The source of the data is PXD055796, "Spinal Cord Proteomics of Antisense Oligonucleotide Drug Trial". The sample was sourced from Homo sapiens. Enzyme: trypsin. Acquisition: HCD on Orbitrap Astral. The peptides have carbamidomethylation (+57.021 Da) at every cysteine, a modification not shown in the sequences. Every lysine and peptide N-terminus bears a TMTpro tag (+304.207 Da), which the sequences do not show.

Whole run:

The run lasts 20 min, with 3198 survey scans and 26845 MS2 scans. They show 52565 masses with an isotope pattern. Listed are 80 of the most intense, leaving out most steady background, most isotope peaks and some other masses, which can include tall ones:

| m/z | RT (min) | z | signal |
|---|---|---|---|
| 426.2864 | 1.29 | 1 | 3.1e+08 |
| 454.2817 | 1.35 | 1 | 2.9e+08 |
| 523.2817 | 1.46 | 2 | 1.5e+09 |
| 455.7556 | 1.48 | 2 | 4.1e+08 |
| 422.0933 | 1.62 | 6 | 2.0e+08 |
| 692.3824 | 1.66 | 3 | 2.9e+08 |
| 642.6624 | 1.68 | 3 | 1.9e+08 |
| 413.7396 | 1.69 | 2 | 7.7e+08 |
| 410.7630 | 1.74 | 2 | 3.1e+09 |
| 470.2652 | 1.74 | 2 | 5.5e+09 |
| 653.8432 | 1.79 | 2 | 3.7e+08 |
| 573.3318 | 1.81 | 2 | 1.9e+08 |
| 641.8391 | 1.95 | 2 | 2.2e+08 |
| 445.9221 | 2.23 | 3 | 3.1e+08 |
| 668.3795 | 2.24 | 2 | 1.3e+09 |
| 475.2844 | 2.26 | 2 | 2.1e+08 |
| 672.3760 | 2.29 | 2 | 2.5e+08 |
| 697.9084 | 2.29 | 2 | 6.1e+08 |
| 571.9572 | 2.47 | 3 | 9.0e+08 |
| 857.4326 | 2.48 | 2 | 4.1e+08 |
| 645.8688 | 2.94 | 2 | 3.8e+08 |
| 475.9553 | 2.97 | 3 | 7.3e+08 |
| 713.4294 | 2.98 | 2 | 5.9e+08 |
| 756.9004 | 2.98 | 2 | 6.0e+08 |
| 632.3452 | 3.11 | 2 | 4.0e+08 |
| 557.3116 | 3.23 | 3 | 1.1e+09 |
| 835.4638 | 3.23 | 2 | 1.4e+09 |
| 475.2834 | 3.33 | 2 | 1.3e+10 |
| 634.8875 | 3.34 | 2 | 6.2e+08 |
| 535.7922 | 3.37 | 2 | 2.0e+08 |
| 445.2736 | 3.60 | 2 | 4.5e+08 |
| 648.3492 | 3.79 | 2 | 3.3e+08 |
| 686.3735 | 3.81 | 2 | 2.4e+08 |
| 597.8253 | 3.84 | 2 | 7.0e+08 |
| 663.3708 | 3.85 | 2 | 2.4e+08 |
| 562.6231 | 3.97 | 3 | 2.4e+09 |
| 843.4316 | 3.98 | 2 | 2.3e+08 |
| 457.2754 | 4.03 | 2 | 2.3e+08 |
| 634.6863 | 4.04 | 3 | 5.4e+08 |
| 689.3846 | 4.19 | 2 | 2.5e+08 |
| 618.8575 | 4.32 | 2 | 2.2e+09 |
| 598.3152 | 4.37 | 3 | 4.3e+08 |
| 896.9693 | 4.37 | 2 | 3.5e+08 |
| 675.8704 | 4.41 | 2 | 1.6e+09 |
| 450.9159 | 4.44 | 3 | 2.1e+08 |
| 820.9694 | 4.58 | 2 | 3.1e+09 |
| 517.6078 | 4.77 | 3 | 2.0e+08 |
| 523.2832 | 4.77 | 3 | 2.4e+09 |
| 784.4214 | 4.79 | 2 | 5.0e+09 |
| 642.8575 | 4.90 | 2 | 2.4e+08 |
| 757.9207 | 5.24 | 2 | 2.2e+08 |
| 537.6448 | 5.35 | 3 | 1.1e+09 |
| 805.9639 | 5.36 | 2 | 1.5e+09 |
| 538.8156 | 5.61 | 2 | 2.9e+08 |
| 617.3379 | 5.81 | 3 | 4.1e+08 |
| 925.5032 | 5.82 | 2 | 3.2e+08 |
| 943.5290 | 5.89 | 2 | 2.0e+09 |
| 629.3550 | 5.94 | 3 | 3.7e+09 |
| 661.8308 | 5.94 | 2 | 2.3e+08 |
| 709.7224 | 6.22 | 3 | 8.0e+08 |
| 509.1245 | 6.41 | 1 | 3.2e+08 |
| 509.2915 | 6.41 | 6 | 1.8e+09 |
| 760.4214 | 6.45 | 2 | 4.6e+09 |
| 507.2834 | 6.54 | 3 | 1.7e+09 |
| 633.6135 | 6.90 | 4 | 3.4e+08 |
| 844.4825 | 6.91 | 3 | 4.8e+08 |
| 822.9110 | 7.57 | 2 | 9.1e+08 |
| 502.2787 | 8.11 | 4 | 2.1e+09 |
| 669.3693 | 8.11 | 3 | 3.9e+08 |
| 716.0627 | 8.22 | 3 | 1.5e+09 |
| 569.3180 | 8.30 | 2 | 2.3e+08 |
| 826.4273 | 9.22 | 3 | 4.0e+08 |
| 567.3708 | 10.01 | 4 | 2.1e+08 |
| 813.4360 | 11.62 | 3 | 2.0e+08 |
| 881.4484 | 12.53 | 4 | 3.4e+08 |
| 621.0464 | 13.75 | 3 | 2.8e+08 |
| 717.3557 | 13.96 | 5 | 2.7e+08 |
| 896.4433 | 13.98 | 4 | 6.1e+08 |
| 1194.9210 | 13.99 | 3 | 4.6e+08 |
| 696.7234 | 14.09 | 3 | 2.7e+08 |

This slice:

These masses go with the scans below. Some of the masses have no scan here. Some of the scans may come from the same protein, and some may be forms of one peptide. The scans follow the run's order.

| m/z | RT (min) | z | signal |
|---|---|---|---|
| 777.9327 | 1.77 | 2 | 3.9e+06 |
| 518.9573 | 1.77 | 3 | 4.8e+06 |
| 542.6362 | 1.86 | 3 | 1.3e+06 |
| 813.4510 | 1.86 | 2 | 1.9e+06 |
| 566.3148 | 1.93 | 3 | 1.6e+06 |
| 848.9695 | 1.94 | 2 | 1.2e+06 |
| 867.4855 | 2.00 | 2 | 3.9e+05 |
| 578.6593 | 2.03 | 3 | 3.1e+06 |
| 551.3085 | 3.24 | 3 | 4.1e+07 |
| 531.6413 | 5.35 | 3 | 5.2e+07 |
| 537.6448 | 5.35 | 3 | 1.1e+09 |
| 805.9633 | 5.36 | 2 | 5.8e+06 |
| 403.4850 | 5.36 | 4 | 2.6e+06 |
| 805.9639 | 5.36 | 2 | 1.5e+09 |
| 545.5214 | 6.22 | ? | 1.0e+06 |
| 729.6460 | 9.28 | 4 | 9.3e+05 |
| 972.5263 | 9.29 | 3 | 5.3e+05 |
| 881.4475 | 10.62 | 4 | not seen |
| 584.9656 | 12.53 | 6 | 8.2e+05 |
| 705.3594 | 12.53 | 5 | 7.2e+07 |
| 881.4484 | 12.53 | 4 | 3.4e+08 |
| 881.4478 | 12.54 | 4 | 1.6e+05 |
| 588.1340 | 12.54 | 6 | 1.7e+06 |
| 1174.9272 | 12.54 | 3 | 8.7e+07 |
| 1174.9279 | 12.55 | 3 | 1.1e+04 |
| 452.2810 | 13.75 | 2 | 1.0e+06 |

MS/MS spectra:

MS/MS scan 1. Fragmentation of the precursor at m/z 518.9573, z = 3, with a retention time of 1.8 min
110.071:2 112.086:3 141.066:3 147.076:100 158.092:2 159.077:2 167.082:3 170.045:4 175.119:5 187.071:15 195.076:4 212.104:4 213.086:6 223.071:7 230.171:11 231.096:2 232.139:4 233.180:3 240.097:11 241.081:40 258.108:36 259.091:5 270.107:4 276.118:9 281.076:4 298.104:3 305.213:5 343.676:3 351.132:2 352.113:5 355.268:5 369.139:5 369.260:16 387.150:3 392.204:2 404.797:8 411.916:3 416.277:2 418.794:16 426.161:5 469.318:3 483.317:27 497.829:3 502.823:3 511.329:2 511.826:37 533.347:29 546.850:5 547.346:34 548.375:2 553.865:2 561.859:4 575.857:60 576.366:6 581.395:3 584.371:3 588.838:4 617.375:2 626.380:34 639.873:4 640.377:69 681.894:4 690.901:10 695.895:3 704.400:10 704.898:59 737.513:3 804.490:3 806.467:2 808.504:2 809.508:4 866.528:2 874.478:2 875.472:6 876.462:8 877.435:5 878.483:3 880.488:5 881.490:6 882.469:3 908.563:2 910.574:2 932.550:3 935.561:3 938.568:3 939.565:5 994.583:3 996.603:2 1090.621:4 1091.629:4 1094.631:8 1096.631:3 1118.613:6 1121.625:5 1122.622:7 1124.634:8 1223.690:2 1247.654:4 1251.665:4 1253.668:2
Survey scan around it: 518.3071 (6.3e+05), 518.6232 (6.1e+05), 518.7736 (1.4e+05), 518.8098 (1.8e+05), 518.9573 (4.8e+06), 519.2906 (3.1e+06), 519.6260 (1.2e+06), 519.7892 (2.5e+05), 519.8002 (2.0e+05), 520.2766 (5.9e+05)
Shortlist:
1. KVEGAGEEQ - 99%
Protein: Neurofilament light polypeptide (NEFL, P07196)
Explained peaks: y1 147.076, int. EG-CO 159.077, int. EG 187.071, y2-H2O 258.108, y2-NH3 259.091, y2 276.118, tag ion 305.213, b1^2+ 369.260, y3-H2O 387.150, b2^2+ 418.794, b3^2+ 483.317, b4-H2O^2+ 502.823, b4^2+ 511.826, b5^2+ 547.346, b6^2+ 575.857, b7^2+ 640.377, b8-H2O^2+ 695.895, b8^2+ 704.898, b1 737.513

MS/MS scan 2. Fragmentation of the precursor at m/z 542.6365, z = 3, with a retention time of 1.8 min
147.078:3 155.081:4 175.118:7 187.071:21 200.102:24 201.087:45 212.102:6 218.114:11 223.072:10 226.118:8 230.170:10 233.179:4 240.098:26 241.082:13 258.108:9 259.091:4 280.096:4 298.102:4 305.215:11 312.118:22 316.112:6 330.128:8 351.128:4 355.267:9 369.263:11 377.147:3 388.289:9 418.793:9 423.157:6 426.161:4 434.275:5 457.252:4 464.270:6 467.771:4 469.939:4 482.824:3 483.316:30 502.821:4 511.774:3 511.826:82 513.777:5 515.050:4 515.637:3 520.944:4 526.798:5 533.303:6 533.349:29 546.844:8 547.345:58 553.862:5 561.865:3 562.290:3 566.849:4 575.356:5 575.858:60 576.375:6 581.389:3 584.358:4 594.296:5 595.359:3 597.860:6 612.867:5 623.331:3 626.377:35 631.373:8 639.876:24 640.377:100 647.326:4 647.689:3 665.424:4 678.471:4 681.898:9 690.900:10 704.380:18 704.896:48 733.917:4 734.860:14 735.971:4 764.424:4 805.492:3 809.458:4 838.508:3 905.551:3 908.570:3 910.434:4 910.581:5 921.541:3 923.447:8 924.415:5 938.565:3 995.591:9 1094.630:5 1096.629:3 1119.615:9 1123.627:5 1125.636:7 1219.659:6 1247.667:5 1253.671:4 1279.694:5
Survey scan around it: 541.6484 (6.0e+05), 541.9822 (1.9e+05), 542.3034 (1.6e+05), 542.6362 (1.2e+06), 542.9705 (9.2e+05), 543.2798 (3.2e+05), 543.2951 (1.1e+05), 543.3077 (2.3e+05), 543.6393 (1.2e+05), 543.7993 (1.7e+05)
Relative to scan 1, the neutral mass is about 71.04 Da heavier. The peaks in common include that scan's b1^2+, b2^2+, b3^2+, b4^2+, b5^2+, b6^2+, b7^2+ and b8^2+. Shifted by that mass: that scan's y1 to 218.114 (y2 here).
Shortlist:
1. KVEGAGEEQA - 99%
Protein: Neurofilament light polypeptide (NEFL, P07196)
Explained peaks: int. EG 187.071, y2-H2O 200.102, y2-NH3 201.087, y2 218.114, int. EQ-H2O 240.098, int. EE-H2O 241.082, int. EQ 258.108, int. EE 259.091, int. GEE-H2O 298.102, tag ion 305.215, int. GEE 316.112, y3-NH3 330.128, b1^2+ 369.263, b2^2+ 418.793, b3^2+ 483.316, b4-H2O^2+ 502.821, b4^2+ 511.826, b5^2+ 547.345, b6-H2O^2+ 566.849, b6^2+ 575.858, b7-H2O^2+ 631.373, b7^2+ 640.377, b8^2+ 704.896

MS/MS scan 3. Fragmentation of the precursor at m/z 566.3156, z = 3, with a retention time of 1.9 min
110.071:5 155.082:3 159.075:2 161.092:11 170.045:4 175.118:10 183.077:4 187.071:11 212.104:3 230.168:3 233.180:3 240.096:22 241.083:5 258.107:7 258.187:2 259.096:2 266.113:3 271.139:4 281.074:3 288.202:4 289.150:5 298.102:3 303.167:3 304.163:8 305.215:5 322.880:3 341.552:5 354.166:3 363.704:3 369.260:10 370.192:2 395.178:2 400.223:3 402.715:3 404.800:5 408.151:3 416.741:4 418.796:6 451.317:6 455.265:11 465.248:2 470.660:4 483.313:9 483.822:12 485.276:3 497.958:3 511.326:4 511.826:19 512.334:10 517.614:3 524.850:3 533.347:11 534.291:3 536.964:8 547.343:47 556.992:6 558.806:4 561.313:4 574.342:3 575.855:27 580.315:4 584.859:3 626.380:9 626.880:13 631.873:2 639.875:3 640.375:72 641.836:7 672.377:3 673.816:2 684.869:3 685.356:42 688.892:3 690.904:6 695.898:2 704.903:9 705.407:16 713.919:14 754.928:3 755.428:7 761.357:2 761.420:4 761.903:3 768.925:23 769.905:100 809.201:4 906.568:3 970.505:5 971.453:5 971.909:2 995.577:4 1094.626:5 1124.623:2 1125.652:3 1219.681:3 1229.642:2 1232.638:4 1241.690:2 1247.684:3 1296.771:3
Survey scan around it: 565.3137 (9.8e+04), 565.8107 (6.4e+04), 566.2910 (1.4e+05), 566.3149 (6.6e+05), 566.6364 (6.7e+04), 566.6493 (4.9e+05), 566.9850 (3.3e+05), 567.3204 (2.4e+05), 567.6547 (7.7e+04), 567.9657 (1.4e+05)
Relative to scan 2, the neutral mass is about 71.04 Da heavier. Recurring here: scan 2's b1^2+, b2^2+, b3^2+, b4^2+, b5^2+, b6^2+, b7^2+ and b8^2+. Shifted by that mass: scan 2's y2 to 289.150 (y3 here).
Shortlist:
1. KVEGAGEEQAA - 99%
Protein: Neurofilament light polypeptide (NEFL, P07196)
Explained peaks: y2 161.092, int. EGA-H2O 240.096, int. EGA 258.107, y3-H2O 271.139, y3 289.150, tag ion 305.215, b1^2+ 369.260, b2^2+ 418.796, b3^2+ 483.313, b4^2+ 511.826, b5^2+ 547.343, b6^2+ 575.855, b7^2+ 640.375, b8-H2O^2+ 695.898, b8^2+ 704.903, b9^2+ 768.925

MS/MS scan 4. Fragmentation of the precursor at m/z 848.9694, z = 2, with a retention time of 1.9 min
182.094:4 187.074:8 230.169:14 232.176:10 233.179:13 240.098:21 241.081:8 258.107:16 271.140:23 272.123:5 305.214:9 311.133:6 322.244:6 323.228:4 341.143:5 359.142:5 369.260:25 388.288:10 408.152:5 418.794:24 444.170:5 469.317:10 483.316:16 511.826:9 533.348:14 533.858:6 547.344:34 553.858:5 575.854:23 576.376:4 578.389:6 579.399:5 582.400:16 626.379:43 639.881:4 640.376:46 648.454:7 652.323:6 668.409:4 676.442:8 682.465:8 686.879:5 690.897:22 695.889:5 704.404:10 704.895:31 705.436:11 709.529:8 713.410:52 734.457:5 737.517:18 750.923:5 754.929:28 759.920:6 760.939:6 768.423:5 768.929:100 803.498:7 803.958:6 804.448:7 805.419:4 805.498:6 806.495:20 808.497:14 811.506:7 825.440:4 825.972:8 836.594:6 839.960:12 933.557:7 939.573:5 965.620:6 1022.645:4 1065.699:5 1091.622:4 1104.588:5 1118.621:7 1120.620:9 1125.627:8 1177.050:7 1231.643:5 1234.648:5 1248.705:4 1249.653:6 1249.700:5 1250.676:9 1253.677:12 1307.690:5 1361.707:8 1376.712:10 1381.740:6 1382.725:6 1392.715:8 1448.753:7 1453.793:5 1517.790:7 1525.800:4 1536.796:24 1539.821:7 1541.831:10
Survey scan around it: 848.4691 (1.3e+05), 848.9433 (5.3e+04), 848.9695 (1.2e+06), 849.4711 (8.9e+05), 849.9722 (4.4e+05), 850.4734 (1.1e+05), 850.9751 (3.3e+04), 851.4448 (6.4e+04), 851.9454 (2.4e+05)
The same neutral mass as scan 3, at another charge and at about the same time. Shared peaks include scan 3's b5^2+, b6^2+, b7^2+, b8^2+ and b9^2+.
Shortlist:
1. KVEGAGEEQAA - 99%
Protein: Neurofilament light polypeptide (NEFL, P07196)
Explained peaks: int. EGA-H2O 240.098, int. EGA 258.107, y3-H2O 271.140, y3-NH3 272.123, tag ion 305.214, int. GEEQ 444.170, b5^2+ 547.344, b6^2+ 575.854, b7^2+ 640.376, b8-H2O^2+ 695.889, b8^2+ 704.895, a1 709.529, b1 737.517, b9-H2O^2+ 759.920, b9^2+ 768.929, b10^2+ 804.448, b2 836.594, p-H2O^2+ 839.960, b3 965.620, b4 1022.645

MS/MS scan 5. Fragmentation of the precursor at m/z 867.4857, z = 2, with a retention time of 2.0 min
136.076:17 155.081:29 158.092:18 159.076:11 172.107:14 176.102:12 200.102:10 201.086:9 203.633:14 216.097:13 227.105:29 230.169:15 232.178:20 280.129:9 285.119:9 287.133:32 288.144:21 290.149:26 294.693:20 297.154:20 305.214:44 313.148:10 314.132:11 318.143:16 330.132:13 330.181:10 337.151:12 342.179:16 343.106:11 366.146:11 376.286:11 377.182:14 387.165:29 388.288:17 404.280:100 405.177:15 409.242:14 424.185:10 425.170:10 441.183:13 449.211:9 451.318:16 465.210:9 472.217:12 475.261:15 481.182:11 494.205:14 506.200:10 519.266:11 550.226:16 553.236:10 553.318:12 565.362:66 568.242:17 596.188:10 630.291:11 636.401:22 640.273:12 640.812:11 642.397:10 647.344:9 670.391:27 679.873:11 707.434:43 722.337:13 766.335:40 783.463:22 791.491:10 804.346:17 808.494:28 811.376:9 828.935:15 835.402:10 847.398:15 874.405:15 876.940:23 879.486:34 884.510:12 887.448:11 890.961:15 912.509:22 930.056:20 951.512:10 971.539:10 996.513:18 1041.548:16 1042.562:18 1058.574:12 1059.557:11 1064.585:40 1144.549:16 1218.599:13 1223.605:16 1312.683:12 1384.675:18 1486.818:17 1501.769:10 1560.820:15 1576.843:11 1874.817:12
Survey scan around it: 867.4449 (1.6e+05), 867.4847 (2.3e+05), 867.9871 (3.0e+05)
Shortlist:
1. VHELEQ[Deamidated]QNK - 85%
2. VHELEQQ[Deamidated]NK - 15%
Protein: Neurofilament light polypeptide (NEFL, P07196)
Explained peaks (top candidate): tag ion 305.214, a1 376.286, b1 404.280, y1 451.318, y2 565.362, a3 642.397, b3 670.391, b4 783.463, a5 884.510, b5 912.509, y5 951.512, b6 1041.548, y6 1064.585, y8-H2O 1312.683

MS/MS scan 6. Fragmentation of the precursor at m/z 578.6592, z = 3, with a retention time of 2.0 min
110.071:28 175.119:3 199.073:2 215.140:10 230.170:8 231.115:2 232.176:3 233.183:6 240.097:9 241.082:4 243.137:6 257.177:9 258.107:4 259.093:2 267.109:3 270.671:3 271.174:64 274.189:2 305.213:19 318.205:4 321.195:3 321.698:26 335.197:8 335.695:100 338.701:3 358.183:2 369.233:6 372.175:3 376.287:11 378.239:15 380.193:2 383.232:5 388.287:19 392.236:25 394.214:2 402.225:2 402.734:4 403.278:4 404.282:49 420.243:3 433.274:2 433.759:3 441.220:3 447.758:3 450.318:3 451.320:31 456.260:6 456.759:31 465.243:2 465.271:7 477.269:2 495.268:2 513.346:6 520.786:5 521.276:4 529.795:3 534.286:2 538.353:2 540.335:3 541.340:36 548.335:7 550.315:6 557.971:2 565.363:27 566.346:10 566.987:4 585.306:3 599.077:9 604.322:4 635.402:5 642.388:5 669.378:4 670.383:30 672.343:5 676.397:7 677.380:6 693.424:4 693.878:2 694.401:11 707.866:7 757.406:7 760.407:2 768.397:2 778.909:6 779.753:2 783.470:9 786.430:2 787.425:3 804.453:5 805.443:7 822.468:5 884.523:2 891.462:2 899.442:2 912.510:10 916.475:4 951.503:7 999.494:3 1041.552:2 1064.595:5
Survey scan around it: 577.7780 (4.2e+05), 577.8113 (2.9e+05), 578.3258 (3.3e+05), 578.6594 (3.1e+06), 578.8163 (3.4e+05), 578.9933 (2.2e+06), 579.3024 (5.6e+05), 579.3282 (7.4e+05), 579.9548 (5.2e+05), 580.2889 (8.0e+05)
Same neutral mass as scan 5, in a different charge state and at about the same time. A modification may sit on another residue here, which would move the fragments between the two sites. Recurring here: scan 5's b1, b3, b4, b5, y1, y2, y5 and y6.
Shortlist:
1. VHELEQQ[Deamidated]NK - 80%
2. VHELEQ[Deamidated]QNK - 10%
3. VHELEQQN[Deamidated]K - 10%
Protein: Neurofilament light polypeptide (NEFL, P07196)
Explained peaks (top candidate): immonium H 110.071, int. EQ-H2O 240.097, int. EQ 258.107, int. HE 267.109, b2^2+ 271.174, tag ion 305.213, b3^2+ 335.695, int. ELE 372.175, a1 376.287, int. HEL 380.193, b4-H2O^2+ 383.232, b4^2+ 392.236, b1 404.282, b5-H2O^2+ 447.758, y1 451.320, b5^2+ 456.759, a2 513.346, b6^2+ 520.786, b2 541.340, y2-NH3 548.335, y2 565.363, b7^2+ 585.306, a3 642.388, b3 670.383, y3-H2O 676.397, y3-NH3 677.380, y3 694.401, b4 783.470, y4-H2O 804.453, y4-NH3 805.443, y4 822.468, b5 912.510, y5 951.503, y6 1064.595

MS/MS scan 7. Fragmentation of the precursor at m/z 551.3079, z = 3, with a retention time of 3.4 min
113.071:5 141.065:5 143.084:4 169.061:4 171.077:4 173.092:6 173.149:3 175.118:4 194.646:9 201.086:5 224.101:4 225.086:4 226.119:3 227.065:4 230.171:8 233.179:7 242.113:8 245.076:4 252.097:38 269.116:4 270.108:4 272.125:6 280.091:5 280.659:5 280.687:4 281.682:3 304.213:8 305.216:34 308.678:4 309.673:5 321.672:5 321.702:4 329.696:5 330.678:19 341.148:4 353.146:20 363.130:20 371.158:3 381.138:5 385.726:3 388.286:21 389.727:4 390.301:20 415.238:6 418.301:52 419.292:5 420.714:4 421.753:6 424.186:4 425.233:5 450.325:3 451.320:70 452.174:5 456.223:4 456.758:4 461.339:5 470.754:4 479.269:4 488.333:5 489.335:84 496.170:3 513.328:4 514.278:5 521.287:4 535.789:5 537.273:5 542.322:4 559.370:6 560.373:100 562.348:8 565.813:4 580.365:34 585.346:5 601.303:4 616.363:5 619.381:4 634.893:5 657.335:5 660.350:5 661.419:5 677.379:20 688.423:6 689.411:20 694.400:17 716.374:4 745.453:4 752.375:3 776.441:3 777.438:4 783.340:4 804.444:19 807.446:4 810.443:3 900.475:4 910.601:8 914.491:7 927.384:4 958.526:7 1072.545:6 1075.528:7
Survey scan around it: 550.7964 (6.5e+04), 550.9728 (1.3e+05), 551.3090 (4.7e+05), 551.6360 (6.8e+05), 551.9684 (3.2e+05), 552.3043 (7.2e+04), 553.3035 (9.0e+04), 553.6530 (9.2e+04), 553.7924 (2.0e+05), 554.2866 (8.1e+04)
Shortlist:
1. LAAEDAT[Dehydrated]NEK - 90%
Protein: Neurofilament light polypeptide (NEFL, P07196)
Explained peaks: int. AE-CO 173.092, int. AE 201.086, int. ED-H2O 227.065, int. ED 245.076, int. DAT[Dehydrated]-H2O 252.097, int. DAT[Dehydrated] 270.108, int. AAE 272.125, y2-H2O^2+ 281.682, tag ion 305.216, a1 390.301, b1 418.301, y1 451.320, a2 461.339, b2 489.335, b3 560.373, y2-H2O 562.348, y2 580.365, a4 661.419, y3-NH3 677.379, b4 689.411, y3 694.400, y4 777.438, b5 804.444, b7 958.526, b8 1072.545, y7-NH3 1075.528

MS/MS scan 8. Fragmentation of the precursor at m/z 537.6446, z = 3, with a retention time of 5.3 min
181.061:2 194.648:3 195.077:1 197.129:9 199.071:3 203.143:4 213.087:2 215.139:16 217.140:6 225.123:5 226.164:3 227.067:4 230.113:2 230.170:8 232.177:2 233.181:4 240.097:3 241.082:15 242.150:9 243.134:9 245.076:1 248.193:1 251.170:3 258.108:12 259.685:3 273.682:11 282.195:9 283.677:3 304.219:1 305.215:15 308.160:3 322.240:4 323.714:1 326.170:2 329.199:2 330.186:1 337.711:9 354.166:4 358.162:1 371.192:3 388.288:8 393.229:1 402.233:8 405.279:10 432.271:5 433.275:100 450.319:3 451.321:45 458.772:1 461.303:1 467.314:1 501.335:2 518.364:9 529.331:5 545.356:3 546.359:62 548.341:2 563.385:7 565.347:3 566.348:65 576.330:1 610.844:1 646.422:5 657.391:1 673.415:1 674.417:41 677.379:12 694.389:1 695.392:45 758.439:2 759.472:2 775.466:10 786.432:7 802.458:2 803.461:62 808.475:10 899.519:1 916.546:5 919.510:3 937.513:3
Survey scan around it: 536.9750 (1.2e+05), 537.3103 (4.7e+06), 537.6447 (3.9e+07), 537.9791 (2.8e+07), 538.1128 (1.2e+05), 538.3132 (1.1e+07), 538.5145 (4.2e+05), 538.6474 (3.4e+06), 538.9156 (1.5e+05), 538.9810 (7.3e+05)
Shortlist:
1. QLQELEDK - 99%
Protein: Neurofilament light polypeptide (NEFL, P07196)
Explained peaks: int. EL-CO 215.139, int. EL-H2O 225.123, y1^2+ 226.164, int. ED-H2O 227.067, int. QE-CO 230.113, int. QE-H2O 240.097, int. LQ 242.150, int. EL 243.134, int. ED 245.076, int. QE 258.108, y2^2+ 283.677, tag ion 305.215, int. LED 358.162, int. LQE 371.192, a1 405.279, b1 433.275, y1 451.321, a2 518.364, b2-NH3 529.331, b2 546.359, y2-H2O 548.341, y2 566.348, a3 646.422, b3-NH3 657.391, b3 674.417, y3-H2O 677.379, y3 695.392, a4 775.466, b4-NH3 786.432, b4 803.461, y4 808.475, b5-NH3 899.519, b5 916.546, y5-H2O 919.510, y5 937.513

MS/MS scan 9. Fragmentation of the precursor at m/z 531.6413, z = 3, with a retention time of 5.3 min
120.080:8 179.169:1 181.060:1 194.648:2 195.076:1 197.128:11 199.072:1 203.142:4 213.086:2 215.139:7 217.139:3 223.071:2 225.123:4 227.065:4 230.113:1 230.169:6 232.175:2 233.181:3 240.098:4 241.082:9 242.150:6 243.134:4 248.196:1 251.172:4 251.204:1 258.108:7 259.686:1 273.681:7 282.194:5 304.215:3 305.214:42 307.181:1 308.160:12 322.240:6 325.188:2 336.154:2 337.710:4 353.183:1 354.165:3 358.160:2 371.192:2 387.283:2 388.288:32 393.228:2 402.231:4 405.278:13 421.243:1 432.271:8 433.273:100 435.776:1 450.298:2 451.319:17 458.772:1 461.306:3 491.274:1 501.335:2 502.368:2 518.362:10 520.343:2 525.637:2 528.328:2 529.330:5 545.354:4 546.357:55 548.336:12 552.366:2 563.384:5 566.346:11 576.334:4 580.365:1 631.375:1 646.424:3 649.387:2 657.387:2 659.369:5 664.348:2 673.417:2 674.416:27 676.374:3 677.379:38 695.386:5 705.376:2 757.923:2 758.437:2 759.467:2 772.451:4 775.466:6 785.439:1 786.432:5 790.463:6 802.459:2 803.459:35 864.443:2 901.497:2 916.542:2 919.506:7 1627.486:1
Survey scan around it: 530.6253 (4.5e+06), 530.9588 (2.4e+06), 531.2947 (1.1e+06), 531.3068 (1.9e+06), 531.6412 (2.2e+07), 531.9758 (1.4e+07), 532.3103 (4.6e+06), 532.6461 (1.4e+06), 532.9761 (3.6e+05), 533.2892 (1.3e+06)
Relative to scan 8, the neutral mass is about 18.01 Da lighter. The peaks in common include that scan's b1, b2, b3, b4, b5, y1 and y2. Shifted by that mass: that scan's y3 to 677.379, y4 to 790.463, y5 to 919.506.
Shortlist:
1. QLQELE[Dehydrated]DK - 80%
2. QLQELED[Dehydrated]K - 5%
Protein: Neurofilament light polypeptide (NEFL, P07196)
Explained peaks (top candidate): int. LE[Dehydrated]-CO 197.128, int. E[Dehydrated]D-CO 199.072, int. EL-CO 215.139, int. LE[Dehydrated] 225.123, int. E[Dehydrated]D 227.065, int. QE-CO 230.113, int. QE-H2O 240.098, int. LQ 242.150, int. EL 243.134, int. QE 258.108, tag ion 305.214, int. ELE[Dehydrated]-H2O 336.154, int. LQE-H2O 353.183, int. ELE[Dehydrated] 354.165, int. LQE 371.192, a1 405.278, b1 433.273, y1 451.319, a2 518.362, p-H2O^3+ 525.637, b2-NH3 529.330, b2 546.357, y2-H2O 548.336, y2 566.346, a3 646.424, b3-NH3 657.387, y3-H2O 659.369, b3 674.416, y3 677.379, y4-H2O 772.451, a4 775.466, b4-NH3 786.432, y4 790.463, b4 803.459, y5-H2O 901.497, b5 916.542, y5 919.506

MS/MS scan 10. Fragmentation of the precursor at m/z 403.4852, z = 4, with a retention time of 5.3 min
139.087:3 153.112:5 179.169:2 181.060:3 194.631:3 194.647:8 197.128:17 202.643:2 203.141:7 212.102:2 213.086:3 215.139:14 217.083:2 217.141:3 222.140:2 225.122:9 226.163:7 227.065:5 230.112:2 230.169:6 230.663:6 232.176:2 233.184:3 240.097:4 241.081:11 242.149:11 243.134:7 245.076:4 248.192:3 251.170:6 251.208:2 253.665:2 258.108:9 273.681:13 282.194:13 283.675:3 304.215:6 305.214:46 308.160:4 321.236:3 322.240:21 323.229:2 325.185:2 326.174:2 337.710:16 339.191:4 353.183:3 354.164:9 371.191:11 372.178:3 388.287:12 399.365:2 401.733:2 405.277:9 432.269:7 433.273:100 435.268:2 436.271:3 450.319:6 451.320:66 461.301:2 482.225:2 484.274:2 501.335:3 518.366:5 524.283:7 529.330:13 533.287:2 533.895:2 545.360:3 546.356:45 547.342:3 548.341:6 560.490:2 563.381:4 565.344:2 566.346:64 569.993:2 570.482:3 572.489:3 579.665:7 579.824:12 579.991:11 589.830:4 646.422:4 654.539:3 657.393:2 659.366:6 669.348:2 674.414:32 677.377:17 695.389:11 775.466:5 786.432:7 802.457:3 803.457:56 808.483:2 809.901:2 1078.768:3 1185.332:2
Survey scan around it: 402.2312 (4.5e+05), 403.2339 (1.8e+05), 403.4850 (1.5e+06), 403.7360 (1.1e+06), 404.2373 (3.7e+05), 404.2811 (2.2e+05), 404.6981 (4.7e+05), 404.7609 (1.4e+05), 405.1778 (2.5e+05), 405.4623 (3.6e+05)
The same neutral mass as scan 8, at another charge and at about the same time. The peaks in common include scan 8's b2, b3, b4, y1, y1^2+, y2, y2^2+ and y3.
Shortlist:
1. QLQELEDK - 99%
Protein: Neurofilament light polypeptide (NEFL, P07196)
Explained peaks: int. EL-CO 215.139, int. ED-CO 217.083, int. EL-H2O 225.122, y1^2+ 226.163, int. ED-H2O 227.065, int. QE-CO 230.112, int. QE-H2O 240.097, int. LQ 242.149, int. EL 243.134, int. ED 245.076, int. QE 258.108, y2^2+ 283.675, tag ion 305.214, y3-H2O^2+ 339.191, int. LQE-H2O 353.183, int. ELE-H2O 354.164, int. LQE 371.191, int. ELE 372.178, a1 405.277, b1 433.273, y1 451.320, int. LQEL 484.274, a2 518.366, y6-H2O^2+ 524.283, b2-NH3 529.330, y6^2+ 533.287, b2 546.356, y2-H2O 548.341, y2 566.346, y7^2+ 589.830, a3 646.422, b3-NH3 657.393, b3 674.414, y3-H2O 677.377, y3 695.389, a4 775.466, b4-NH3 786.432, b4 803.457

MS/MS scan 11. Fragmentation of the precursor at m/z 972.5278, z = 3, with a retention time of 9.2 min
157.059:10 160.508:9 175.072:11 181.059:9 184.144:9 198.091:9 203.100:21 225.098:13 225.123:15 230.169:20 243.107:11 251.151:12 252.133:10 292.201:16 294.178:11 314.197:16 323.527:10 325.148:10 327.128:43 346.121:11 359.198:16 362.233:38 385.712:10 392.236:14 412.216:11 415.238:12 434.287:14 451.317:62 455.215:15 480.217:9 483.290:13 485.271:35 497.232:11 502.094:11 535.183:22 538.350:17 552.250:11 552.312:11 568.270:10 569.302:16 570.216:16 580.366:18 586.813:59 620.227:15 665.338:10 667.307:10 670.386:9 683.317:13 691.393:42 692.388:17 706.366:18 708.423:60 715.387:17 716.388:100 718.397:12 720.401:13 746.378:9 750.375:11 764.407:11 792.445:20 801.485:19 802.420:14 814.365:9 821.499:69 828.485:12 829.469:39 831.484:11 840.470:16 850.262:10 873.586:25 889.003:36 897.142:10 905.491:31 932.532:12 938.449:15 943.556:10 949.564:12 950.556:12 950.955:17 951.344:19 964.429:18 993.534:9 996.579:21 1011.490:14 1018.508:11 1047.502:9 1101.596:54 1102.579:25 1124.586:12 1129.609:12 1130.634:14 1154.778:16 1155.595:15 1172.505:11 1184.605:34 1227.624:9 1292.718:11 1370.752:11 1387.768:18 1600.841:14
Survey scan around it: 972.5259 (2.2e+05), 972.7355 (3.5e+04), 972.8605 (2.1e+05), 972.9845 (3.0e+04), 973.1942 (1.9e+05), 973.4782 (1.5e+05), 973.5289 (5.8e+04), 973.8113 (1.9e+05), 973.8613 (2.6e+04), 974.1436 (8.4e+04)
Shortlist:
1. GAGPEIR[Deamidated]DAIQNPNDIQLQEK - 90%
Protein: CYFIP-related Rac1 interactor A (CYRIA, Q9H0Q0)
Explained peaks: int. PND 327.128, b1 362.233, y1-NH3 434.287, y1 451.317, int. IQLQ 483.290, b7-NH3^2+ 485.271, int. PNDIQ 568.270, y2 580.366, b9^2+ 586.813, y3-NH3 691.393, y3 708.423, b5 716.388, b12^2+ 764.407, y4 821.499, b6 829.469, y5-NH3 932.532, y5 949.564, b8 1101.596, b9-NH3 1155.595, y9-H2O 1370.752

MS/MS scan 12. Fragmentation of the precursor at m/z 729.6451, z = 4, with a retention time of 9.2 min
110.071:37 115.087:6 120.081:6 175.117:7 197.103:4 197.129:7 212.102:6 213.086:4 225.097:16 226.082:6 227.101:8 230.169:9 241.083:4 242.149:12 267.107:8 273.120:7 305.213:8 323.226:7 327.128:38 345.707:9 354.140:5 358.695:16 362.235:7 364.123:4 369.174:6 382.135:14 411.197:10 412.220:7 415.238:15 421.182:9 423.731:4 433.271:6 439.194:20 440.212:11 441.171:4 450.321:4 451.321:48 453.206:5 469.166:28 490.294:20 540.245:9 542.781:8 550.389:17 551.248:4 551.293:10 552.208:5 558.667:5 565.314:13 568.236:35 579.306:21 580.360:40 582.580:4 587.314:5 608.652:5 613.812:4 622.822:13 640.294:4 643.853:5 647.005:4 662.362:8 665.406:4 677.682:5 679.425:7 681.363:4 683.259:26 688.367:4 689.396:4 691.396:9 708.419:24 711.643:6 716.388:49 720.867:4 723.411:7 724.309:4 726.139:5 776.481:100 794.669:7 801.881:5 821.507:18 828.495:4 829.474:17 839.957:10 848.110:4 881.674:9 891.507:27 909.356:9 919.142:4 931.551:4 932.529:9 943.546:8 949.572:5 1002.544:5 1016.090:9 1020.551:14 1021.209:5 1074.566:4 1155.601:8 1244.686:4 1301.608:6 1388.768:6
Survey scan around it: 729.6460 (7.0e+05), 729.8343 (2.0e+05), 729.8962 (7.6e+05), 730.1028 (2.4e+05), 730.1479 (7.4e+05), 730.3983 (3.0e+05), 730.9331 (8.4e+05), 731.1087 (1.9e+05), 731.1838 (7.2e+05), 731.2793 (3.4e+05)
The same neutral mass as scan 11, in a different charge state and at about the same time. A modification may sit on another residue here, which would move the fragments between the two sites. Recurring here: scan 11's b1, b5, b6, y1, y2, y3, y4 and y5.
Shortlist:
1. GAGPEIRDAIQN[Deamidated]PNDIQLQEK - 65%
2. GAGPEIRDAIQ[Deamidated]NPNDIQLQEK - 10%
3. GAGPEIRDAIQNPN[Deamidated]DIQLQEK - 10%
Protein: CYFIP-related Rac1 interactor A (CYRIA, Q9H0Q0)
Explained peaks (top candidate): tag ion 305.213, int. N[Deamidated]PN 327.128, y3-H2O^2+ 345.707, b1 362.235, b2 433.271, int. PNDI 440.212, y1 451.321, b3 490.294, y2 580.360, y3-NH3 691.396, y3 708.419, b5 716.388, y4 821.507, b6 829.474, y5-H2O 931.551, y5-NH3 932.529, y5 949.572, y9 1388.768

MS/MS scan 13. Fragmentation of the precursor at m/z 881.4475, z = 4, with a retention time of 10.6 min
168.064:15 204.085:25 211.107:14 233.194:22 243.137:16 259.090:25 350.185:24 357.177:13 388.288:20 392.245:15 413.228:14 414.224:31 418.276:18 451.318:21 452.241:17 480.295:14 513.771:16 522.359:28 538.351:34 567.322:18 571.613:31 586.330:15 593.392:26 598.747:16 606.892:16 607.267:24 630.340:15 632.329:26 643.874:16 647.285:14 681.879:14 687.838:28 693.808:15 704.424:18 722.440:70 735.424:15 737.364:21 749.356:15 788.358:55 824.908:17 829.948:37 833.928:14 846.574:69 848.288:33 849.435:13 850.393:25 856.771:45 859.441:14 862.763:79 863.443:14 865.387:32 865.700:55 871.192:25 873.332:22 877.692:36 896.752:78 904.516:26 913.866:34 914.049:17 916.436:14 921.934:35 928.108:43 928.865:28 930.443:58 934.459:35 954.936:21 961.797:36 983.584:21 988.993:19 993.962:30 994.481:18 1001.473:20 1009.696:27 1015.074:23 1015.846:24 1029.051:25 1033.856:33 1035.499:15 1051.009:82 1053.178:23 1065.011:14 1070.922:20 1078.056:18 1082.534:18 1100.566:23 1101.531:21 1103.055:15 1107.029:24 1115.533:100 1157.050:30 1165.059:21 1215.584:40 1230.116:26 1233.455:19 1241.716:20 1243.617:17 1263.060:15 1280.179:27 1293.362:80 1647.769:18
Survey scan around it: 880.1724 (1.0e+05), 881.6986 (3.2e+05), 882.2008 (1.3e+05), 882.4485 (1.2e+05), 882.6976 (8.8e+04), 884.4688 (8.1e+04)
Shortlist:
1. SFPSYYTSHVQEEQIEVEETIEAAK - 99%
Protein: Neurofilament light polypeptide (NEFL, P07196)
Explained peaks: int. VQE 357.177, b1 392.245, y1 451.318, y2 522.359, y3 593.392, b9^2+ 687.838, y4-H2O 704.424, y4 722.440, b10^2+ 737.364, b13-NH3^2+ 921.934, b13^2+ 930.443, b14^2+ 994.481, b15^2+ 1051.009, b16-NH3^2+ 1107.029, b16^2+ 1115.533, b17^2+ 1165.059

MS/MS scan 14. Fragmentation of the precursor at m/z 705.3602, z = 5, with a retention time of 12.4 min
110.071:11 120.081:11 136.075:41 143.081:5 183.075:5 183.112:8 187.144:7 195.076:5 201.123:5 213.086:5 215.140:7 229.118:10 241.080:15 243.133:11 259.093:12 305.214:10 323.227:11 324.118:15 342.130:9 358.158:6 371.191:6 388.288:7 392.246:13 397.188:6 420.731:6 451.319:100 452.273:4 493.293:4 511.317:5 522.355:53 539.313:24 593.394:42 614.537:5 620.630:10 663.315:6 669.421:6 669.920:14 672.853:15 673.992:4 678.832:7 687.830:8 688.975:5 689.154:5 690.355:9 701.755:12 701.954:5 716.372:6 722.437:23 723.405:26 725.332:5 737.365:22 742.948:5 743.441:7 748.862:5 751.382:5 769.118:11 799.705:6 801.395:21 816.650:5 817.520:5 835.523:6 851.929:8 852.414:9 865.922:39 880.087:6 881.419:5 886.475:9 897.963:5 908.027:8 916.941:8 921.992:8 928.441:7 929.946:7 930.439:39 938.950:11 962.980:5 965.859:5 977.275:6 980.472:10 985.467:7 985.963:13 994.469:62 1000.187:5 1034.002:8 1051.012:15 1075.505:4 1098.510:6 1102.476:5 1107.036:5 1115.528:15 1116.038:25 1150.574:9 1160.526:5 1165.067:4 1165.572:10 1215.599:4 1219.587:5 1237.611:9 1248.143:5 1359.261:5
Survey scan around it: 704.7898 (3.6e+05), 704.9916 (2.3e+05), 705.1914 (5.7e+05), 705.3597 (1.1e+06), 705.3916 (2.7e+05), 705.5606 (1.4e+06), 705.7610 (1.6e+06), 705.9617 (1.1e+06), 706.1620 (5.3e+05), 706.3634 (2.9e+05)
Same neutral mass as scan 13, in a different charge state, but 2 min later. Shared peaks include that scan's b14^2+, b15^2+, b16^2+, b17^2+, y1, y2, y3 and y4.
Shortlist:
1. SFPSYYTSHVQEEQIEVEETIEAAK - 99%
Protein: Neurofilament light polypeptide (NEFL, P07196)
Explained peaks: immonium H 110.071, immonium F 120.081, immonium Y 136.075, int. AA 143.081, int. TI-CO 187.144, int. EV-CO 201.123, int. TI 215.140, int. EV 229.118, int. EE-H2O 241.080, int. IE 243.133, int. EE 259.093, tag ion 305.214, int. EVE 358.158, int. EQI 371.191, b1 392.246, y1 451.319, a2 511.317, y2 522.355, b2 539.313, y3 593.394, b9-H2O^2+ 678.832, b9^2+ 687.830, p-H2O^5+ 701.755, p-NH3^5+ 701.954, y4 722.437, b4 723.405, b10^2+ 737.365, b11^2+ 801.395, y5-H2O 817.520, y5 835.523, b12^2+ 865.922, b5 886.475, b13^2+ 930.439, b14-H2O^2+ 985.467, b14-NH3^2+ 985.963, b14^2+ 994.469, b15^2+ 1051.012, b16-NH3^2+ 1107.036, b16^2+ 1115.528, b16^2+ isotope 1116.038, b7 1150.574, b17^2+ 1165.067, b17^2+ isotope 1165.572, b8-H2O 1219.587, b8 1237.611

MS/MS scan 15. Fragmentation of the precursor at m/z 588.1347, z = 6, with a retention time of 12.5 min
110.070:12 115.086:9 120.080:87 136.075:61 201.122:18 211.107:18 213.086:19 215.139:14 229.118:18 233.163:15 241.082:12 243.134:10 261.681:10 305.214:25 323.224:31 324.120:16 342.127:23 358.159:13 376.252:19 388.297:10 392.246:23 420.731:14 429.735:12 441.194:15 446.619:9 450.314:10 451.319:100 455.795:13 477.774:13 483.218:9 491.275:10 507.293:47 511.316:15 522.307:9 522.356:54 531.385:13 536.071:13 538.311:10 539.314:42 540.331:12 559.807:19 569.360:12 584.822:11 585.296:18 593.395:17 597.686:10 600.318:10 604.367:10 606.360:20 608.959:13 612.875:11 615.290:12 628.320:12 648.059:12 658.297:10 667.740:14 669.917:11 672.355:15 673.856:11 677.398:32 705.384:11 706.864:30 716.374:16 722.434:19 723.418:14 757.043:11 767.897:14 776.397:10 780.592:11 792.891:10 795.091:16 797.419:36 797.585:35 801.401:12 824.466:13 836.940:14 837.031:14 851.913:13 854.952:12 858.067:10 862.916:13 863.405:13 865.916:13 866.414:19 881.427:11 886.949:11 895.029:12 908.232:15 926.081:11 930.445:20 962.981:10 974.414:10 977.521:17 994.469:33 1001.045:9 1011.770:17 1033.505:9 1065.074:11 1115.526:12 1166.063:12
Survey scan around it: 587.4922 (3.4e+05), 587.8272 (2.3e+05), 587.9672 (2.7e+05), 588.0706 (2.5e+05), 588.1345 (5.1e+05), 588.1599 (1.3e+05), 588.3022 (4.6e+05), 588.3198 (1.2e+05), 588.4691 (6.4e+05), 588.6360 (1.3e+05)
Shortlist:
1. SFPSYYTSHVQEEQIEVEETIEAAK with an M+1 precursor - 90%
Protein: Neurofilament light polypeptide (NEFL, P07196)
Explained peaks: immonium H 110.070, immonium F 120.080, immonium Y 136.075, y2^2+ 261.681, tag ion 305.214, int. EVE 358.159, b1 392.246, y1 451.319, a2 511.316, y2 522.356, b2 539.314, y3 593.395, b4-H2O 705.384, y4 722.434, b11-NH3^2+ 792.891, b11^2+ 801.401, b12^2+ 865.916, b12^2+ isotope 866.414, b13^2+ 930.445, b14^2+ 994.469, b16^2+ 1115.526

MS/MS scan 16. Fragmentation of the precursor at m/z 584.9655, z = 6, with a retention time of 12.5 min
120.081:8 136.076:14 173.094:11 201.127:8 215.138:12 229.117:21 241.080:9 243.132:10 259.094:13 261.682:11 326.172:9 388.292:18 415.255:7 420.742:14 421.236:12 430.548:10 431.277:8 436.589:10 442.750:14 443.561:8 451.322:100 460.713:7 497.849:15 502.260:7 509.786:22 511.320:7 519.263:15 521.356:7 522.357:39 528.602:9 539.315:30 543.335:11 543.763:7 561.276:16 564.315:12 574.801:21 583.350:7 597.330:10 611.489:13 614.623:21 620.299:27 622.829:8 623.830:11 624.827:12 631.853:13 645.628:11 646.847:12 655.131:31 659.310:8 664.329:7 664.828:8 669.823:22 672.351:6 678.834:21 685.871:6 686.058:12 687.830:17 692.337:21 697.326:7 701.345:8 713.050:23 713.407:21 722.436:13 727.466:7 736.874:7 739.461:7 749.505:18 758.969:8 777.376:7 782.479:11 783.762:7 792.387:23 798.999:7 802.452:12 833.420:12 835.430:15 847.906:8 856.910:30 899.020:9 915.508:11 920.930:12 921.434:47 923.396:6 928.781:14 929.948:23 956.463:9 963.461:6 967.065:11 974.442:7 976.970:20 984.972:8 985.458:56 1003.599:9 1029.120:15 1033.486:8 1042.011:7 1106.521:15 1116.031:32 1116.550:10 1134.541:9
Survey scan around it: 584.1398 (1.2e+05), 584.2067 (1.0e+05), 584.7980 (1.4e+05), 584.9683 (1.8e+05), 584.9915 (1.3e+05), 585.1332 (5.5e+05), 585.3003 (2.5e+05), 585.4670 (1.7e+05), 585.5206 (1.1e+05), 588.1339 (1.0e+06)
Shortlist:
1. SFPSYYT[Dehydrated]SHVQEEQIEVEETIEAAK - 15%
2. SFPS[Dehydrated]YYTSHVQEEQIEVEETIEAAK - 10%
3. SFPSYYTS[Dehydrated]HVQEEQIEVEETIEAAK - 10%
Protein: Neurofilament light polypeptide (NEFL, P07196), if the peptide is right
Explained peaks (top candidate): immonium F 120.081, immonium Y 136.076, y2^2+ 261.682, y1 451.322, a2 511.320, y2 522.357, b2 539.315, b9-H2O^2+ 669.823, b9^2+ 678.834, y4 722.436, b11^2+ 792.387, b12-H2O^2+ 847.906, b12^2+ 856.910, b13^2+ 921.434, b14-NH3^2+ 976.970, b14^2+ 985.458, b15-NH3^2+ 1033.486, b15^2+ 1042.011, b16^2+ 1106.521

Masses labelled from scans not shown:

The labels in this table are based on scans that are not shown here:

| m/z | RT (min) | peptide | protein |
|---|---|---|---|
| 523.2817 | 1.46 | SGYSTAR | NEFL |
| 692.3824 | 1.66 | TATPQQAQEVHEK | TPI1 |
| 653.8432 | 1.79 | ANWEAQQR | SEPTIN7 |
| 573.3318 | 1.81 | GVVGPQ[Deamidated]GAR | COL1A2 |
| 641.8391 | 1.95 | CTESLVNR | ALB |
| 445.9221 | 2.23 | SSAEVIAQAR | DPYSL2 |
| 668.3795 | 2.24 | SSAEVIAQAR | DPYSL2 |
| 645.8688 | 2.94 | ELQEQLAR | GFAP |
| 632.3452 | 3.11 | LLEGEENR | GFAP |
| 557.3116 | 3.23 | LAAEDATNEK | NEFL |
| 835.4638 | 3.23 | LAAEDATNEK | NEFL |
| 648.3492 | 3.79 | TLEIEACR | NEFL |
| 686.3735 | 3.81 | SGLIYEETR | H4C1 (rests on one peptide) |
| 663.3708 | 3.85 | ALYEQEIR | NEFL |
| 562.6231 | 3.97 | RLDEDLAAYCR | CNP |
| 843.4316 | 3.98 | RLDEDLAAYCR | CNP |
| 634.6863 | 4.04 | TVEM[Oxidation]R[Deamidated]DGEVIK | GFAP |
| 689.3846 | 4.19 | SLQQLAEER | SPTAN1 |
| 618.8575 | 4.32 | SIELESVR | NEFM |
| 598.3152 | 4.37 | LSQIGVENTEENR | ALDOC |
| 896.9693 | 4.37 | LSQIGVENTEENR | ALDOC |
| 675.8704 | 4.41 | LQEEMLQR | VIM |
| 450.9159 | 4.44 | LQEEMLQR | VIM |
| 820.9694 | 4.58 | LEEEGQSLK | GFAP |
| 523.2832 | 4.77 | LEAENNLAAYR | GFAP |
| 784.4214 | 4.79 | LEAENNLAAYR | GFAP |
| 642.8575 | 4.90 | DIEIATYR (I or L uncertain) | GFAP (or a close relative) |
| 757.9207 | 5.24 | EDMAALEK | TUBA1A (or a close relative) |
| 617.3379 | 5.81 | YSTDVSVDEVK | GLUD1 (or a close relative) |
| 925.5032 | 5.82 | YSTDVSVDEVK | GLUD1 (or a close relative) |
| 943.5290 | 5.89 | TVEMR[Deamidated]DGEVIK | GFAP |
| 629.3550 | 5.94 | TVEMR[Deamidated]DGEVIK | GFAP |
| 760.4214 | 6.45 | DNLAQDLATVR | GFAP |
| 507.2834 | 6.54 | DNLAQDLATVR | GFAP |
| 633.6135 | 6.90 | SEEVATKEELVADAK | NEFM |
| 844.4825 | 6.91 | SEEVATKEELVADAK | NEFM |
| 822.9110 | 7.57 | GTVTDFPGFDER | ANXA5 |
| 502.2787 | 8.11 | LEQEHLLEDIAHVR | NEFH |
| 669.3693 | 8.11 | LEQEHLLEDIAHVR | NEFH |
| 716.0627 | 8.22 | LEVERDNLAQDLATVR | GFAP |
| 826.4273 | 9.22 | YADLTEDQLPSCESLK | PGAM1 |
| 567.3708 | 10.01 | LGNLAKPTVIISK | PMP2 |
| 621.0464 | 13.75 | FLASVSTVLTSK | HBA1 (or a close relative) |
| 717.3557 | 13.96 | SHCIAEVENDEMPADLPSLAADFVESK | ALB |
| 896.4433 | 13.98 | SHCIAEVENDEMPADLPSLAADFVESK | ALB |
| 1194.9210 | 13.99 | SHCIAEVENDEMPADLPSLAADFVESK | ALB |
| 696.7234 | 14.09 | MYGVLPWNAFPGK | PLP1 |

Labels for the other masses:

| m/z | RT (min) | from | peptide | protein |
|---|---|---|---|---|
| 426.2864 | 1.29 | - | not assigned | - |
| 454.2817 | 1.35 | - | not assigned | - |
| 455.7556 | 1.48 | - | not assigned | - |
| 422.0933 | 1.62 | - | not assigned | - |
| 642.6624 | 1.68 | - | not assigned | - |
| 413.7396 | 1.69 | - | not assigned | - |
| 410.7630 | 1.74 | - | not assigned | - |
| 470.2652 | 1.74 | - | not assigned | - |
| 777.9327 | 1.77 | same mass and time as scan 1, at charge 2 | KVEGAGEEQ | NEFL |
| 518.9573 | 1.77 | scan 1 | KVEGAGEEQ | NEFL |
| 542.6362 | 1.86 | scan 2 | KVEGAGEEQA | NEFL |
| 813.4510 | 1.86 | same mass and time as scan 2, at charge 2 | KVEGAGEEQA | NEFL |
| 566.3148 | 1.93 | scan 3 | KVEGAGEEQAA | NEFL |
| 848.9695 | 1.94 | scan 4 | KVEGAGEEQAA | NEFL |
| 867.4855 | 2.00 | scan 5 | VHELEQ[Deamidated]QNK (site uncertain) | NEFL |
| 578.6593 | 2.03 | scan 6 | VHELEQQ[Deamidated]NK (site uncertain) | NEFL |
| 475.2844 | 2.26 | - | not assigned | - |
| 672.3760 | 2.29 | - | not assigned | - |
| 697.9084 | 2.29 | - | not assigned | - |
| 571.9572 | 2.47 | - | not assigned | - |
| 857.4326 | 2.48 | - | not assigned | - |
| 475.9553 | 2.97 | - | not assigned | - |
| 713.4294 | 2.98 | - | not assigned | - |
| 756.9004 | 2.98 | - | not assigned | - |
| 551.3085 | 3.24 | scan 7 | LAAEDAT[Dehydrated]NEK | NEFL |
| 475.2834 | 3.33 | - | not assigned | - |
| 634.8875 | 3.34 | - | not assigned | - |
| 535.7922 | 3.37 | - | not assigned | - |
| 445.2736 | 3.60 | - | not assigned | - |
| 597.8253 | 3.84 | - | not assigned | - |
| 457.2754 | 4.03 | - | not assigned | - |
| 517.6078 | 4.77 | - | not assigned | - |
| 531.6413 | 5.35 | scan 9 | QLQELE[Dehydrated]DK (site uncertain) | NEFL |
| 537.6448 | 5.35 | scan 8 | QLQELEDK | NEFL |
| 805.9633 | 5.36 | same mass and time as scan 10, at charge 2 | QLQELEDK | NEFL |
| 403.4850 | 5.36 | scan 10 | QLQELEDK | NEFL |
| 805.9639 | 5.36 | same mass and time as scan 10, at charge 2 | QLQELEDK | NEFL |
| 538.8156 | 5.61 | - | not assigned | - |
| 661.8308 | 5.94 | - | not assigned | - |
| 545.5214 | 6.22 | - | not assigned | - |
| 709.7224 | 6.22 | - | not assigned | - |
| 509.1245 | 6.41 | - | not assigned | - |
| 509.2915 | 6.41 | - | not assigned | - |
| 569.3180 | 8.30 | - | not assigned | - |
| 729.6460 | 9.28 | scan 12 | GAGPEIRDAIQN[Deamidated]PNDIQLQEK (uncertain) | CYRIA |
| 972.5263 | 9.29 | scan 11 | GAGPEIR[Deamidated]DAIQNPNDIQLQEK | CYRIA |
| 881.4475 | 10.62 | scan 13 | SFPSYYTSHVQEEQIEVEETIEAAK | NEFL |
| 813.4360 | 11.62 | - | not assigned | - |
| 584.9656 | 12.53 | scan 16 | SFPSYYT[Dehydrated]SHVQEEQIEVEETIEAAK (only a guess) | NEFL, if the peptide is right |
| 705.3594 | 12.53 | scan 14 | SFPSYYTSHVQEEQIEVEETIEAAK | NEFL |
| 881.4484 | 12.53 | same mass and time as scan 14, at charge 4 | SFPSYYTSHVQEEQIEVEETIEAAK | NEFL |
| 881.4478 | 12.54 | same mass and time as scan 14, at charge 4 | SFPSYYTSHVQEEQIEVEETIEAAK | NEFL |
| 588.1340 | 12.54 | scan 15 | SFPSYYTSHVQEEQIEVEETIEAAK with an M+1 precursor | NEFL |
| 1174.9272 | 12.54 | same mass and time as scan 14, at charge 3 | SFPSYYTSHVQEEQIEVEETIEAAK | NEFL |
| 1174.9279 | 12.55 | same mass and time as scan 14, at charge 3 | SFPSYYTSHVQEEQIEVEETIEAAK | NEFL |
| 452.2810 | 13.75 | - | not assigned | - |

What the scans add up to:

- Scans 1, 2, 3, 4, 5, 6, 7, 8, 9, 10, 13, 14 and 15: 7 peptides of Neurofilament light polypeptide (NEFL, P07196). These scans cover residues 108-116, 148-157, 332-339, 438-462 and 529-539 of its 543 residues. Scan 16 may belong here too.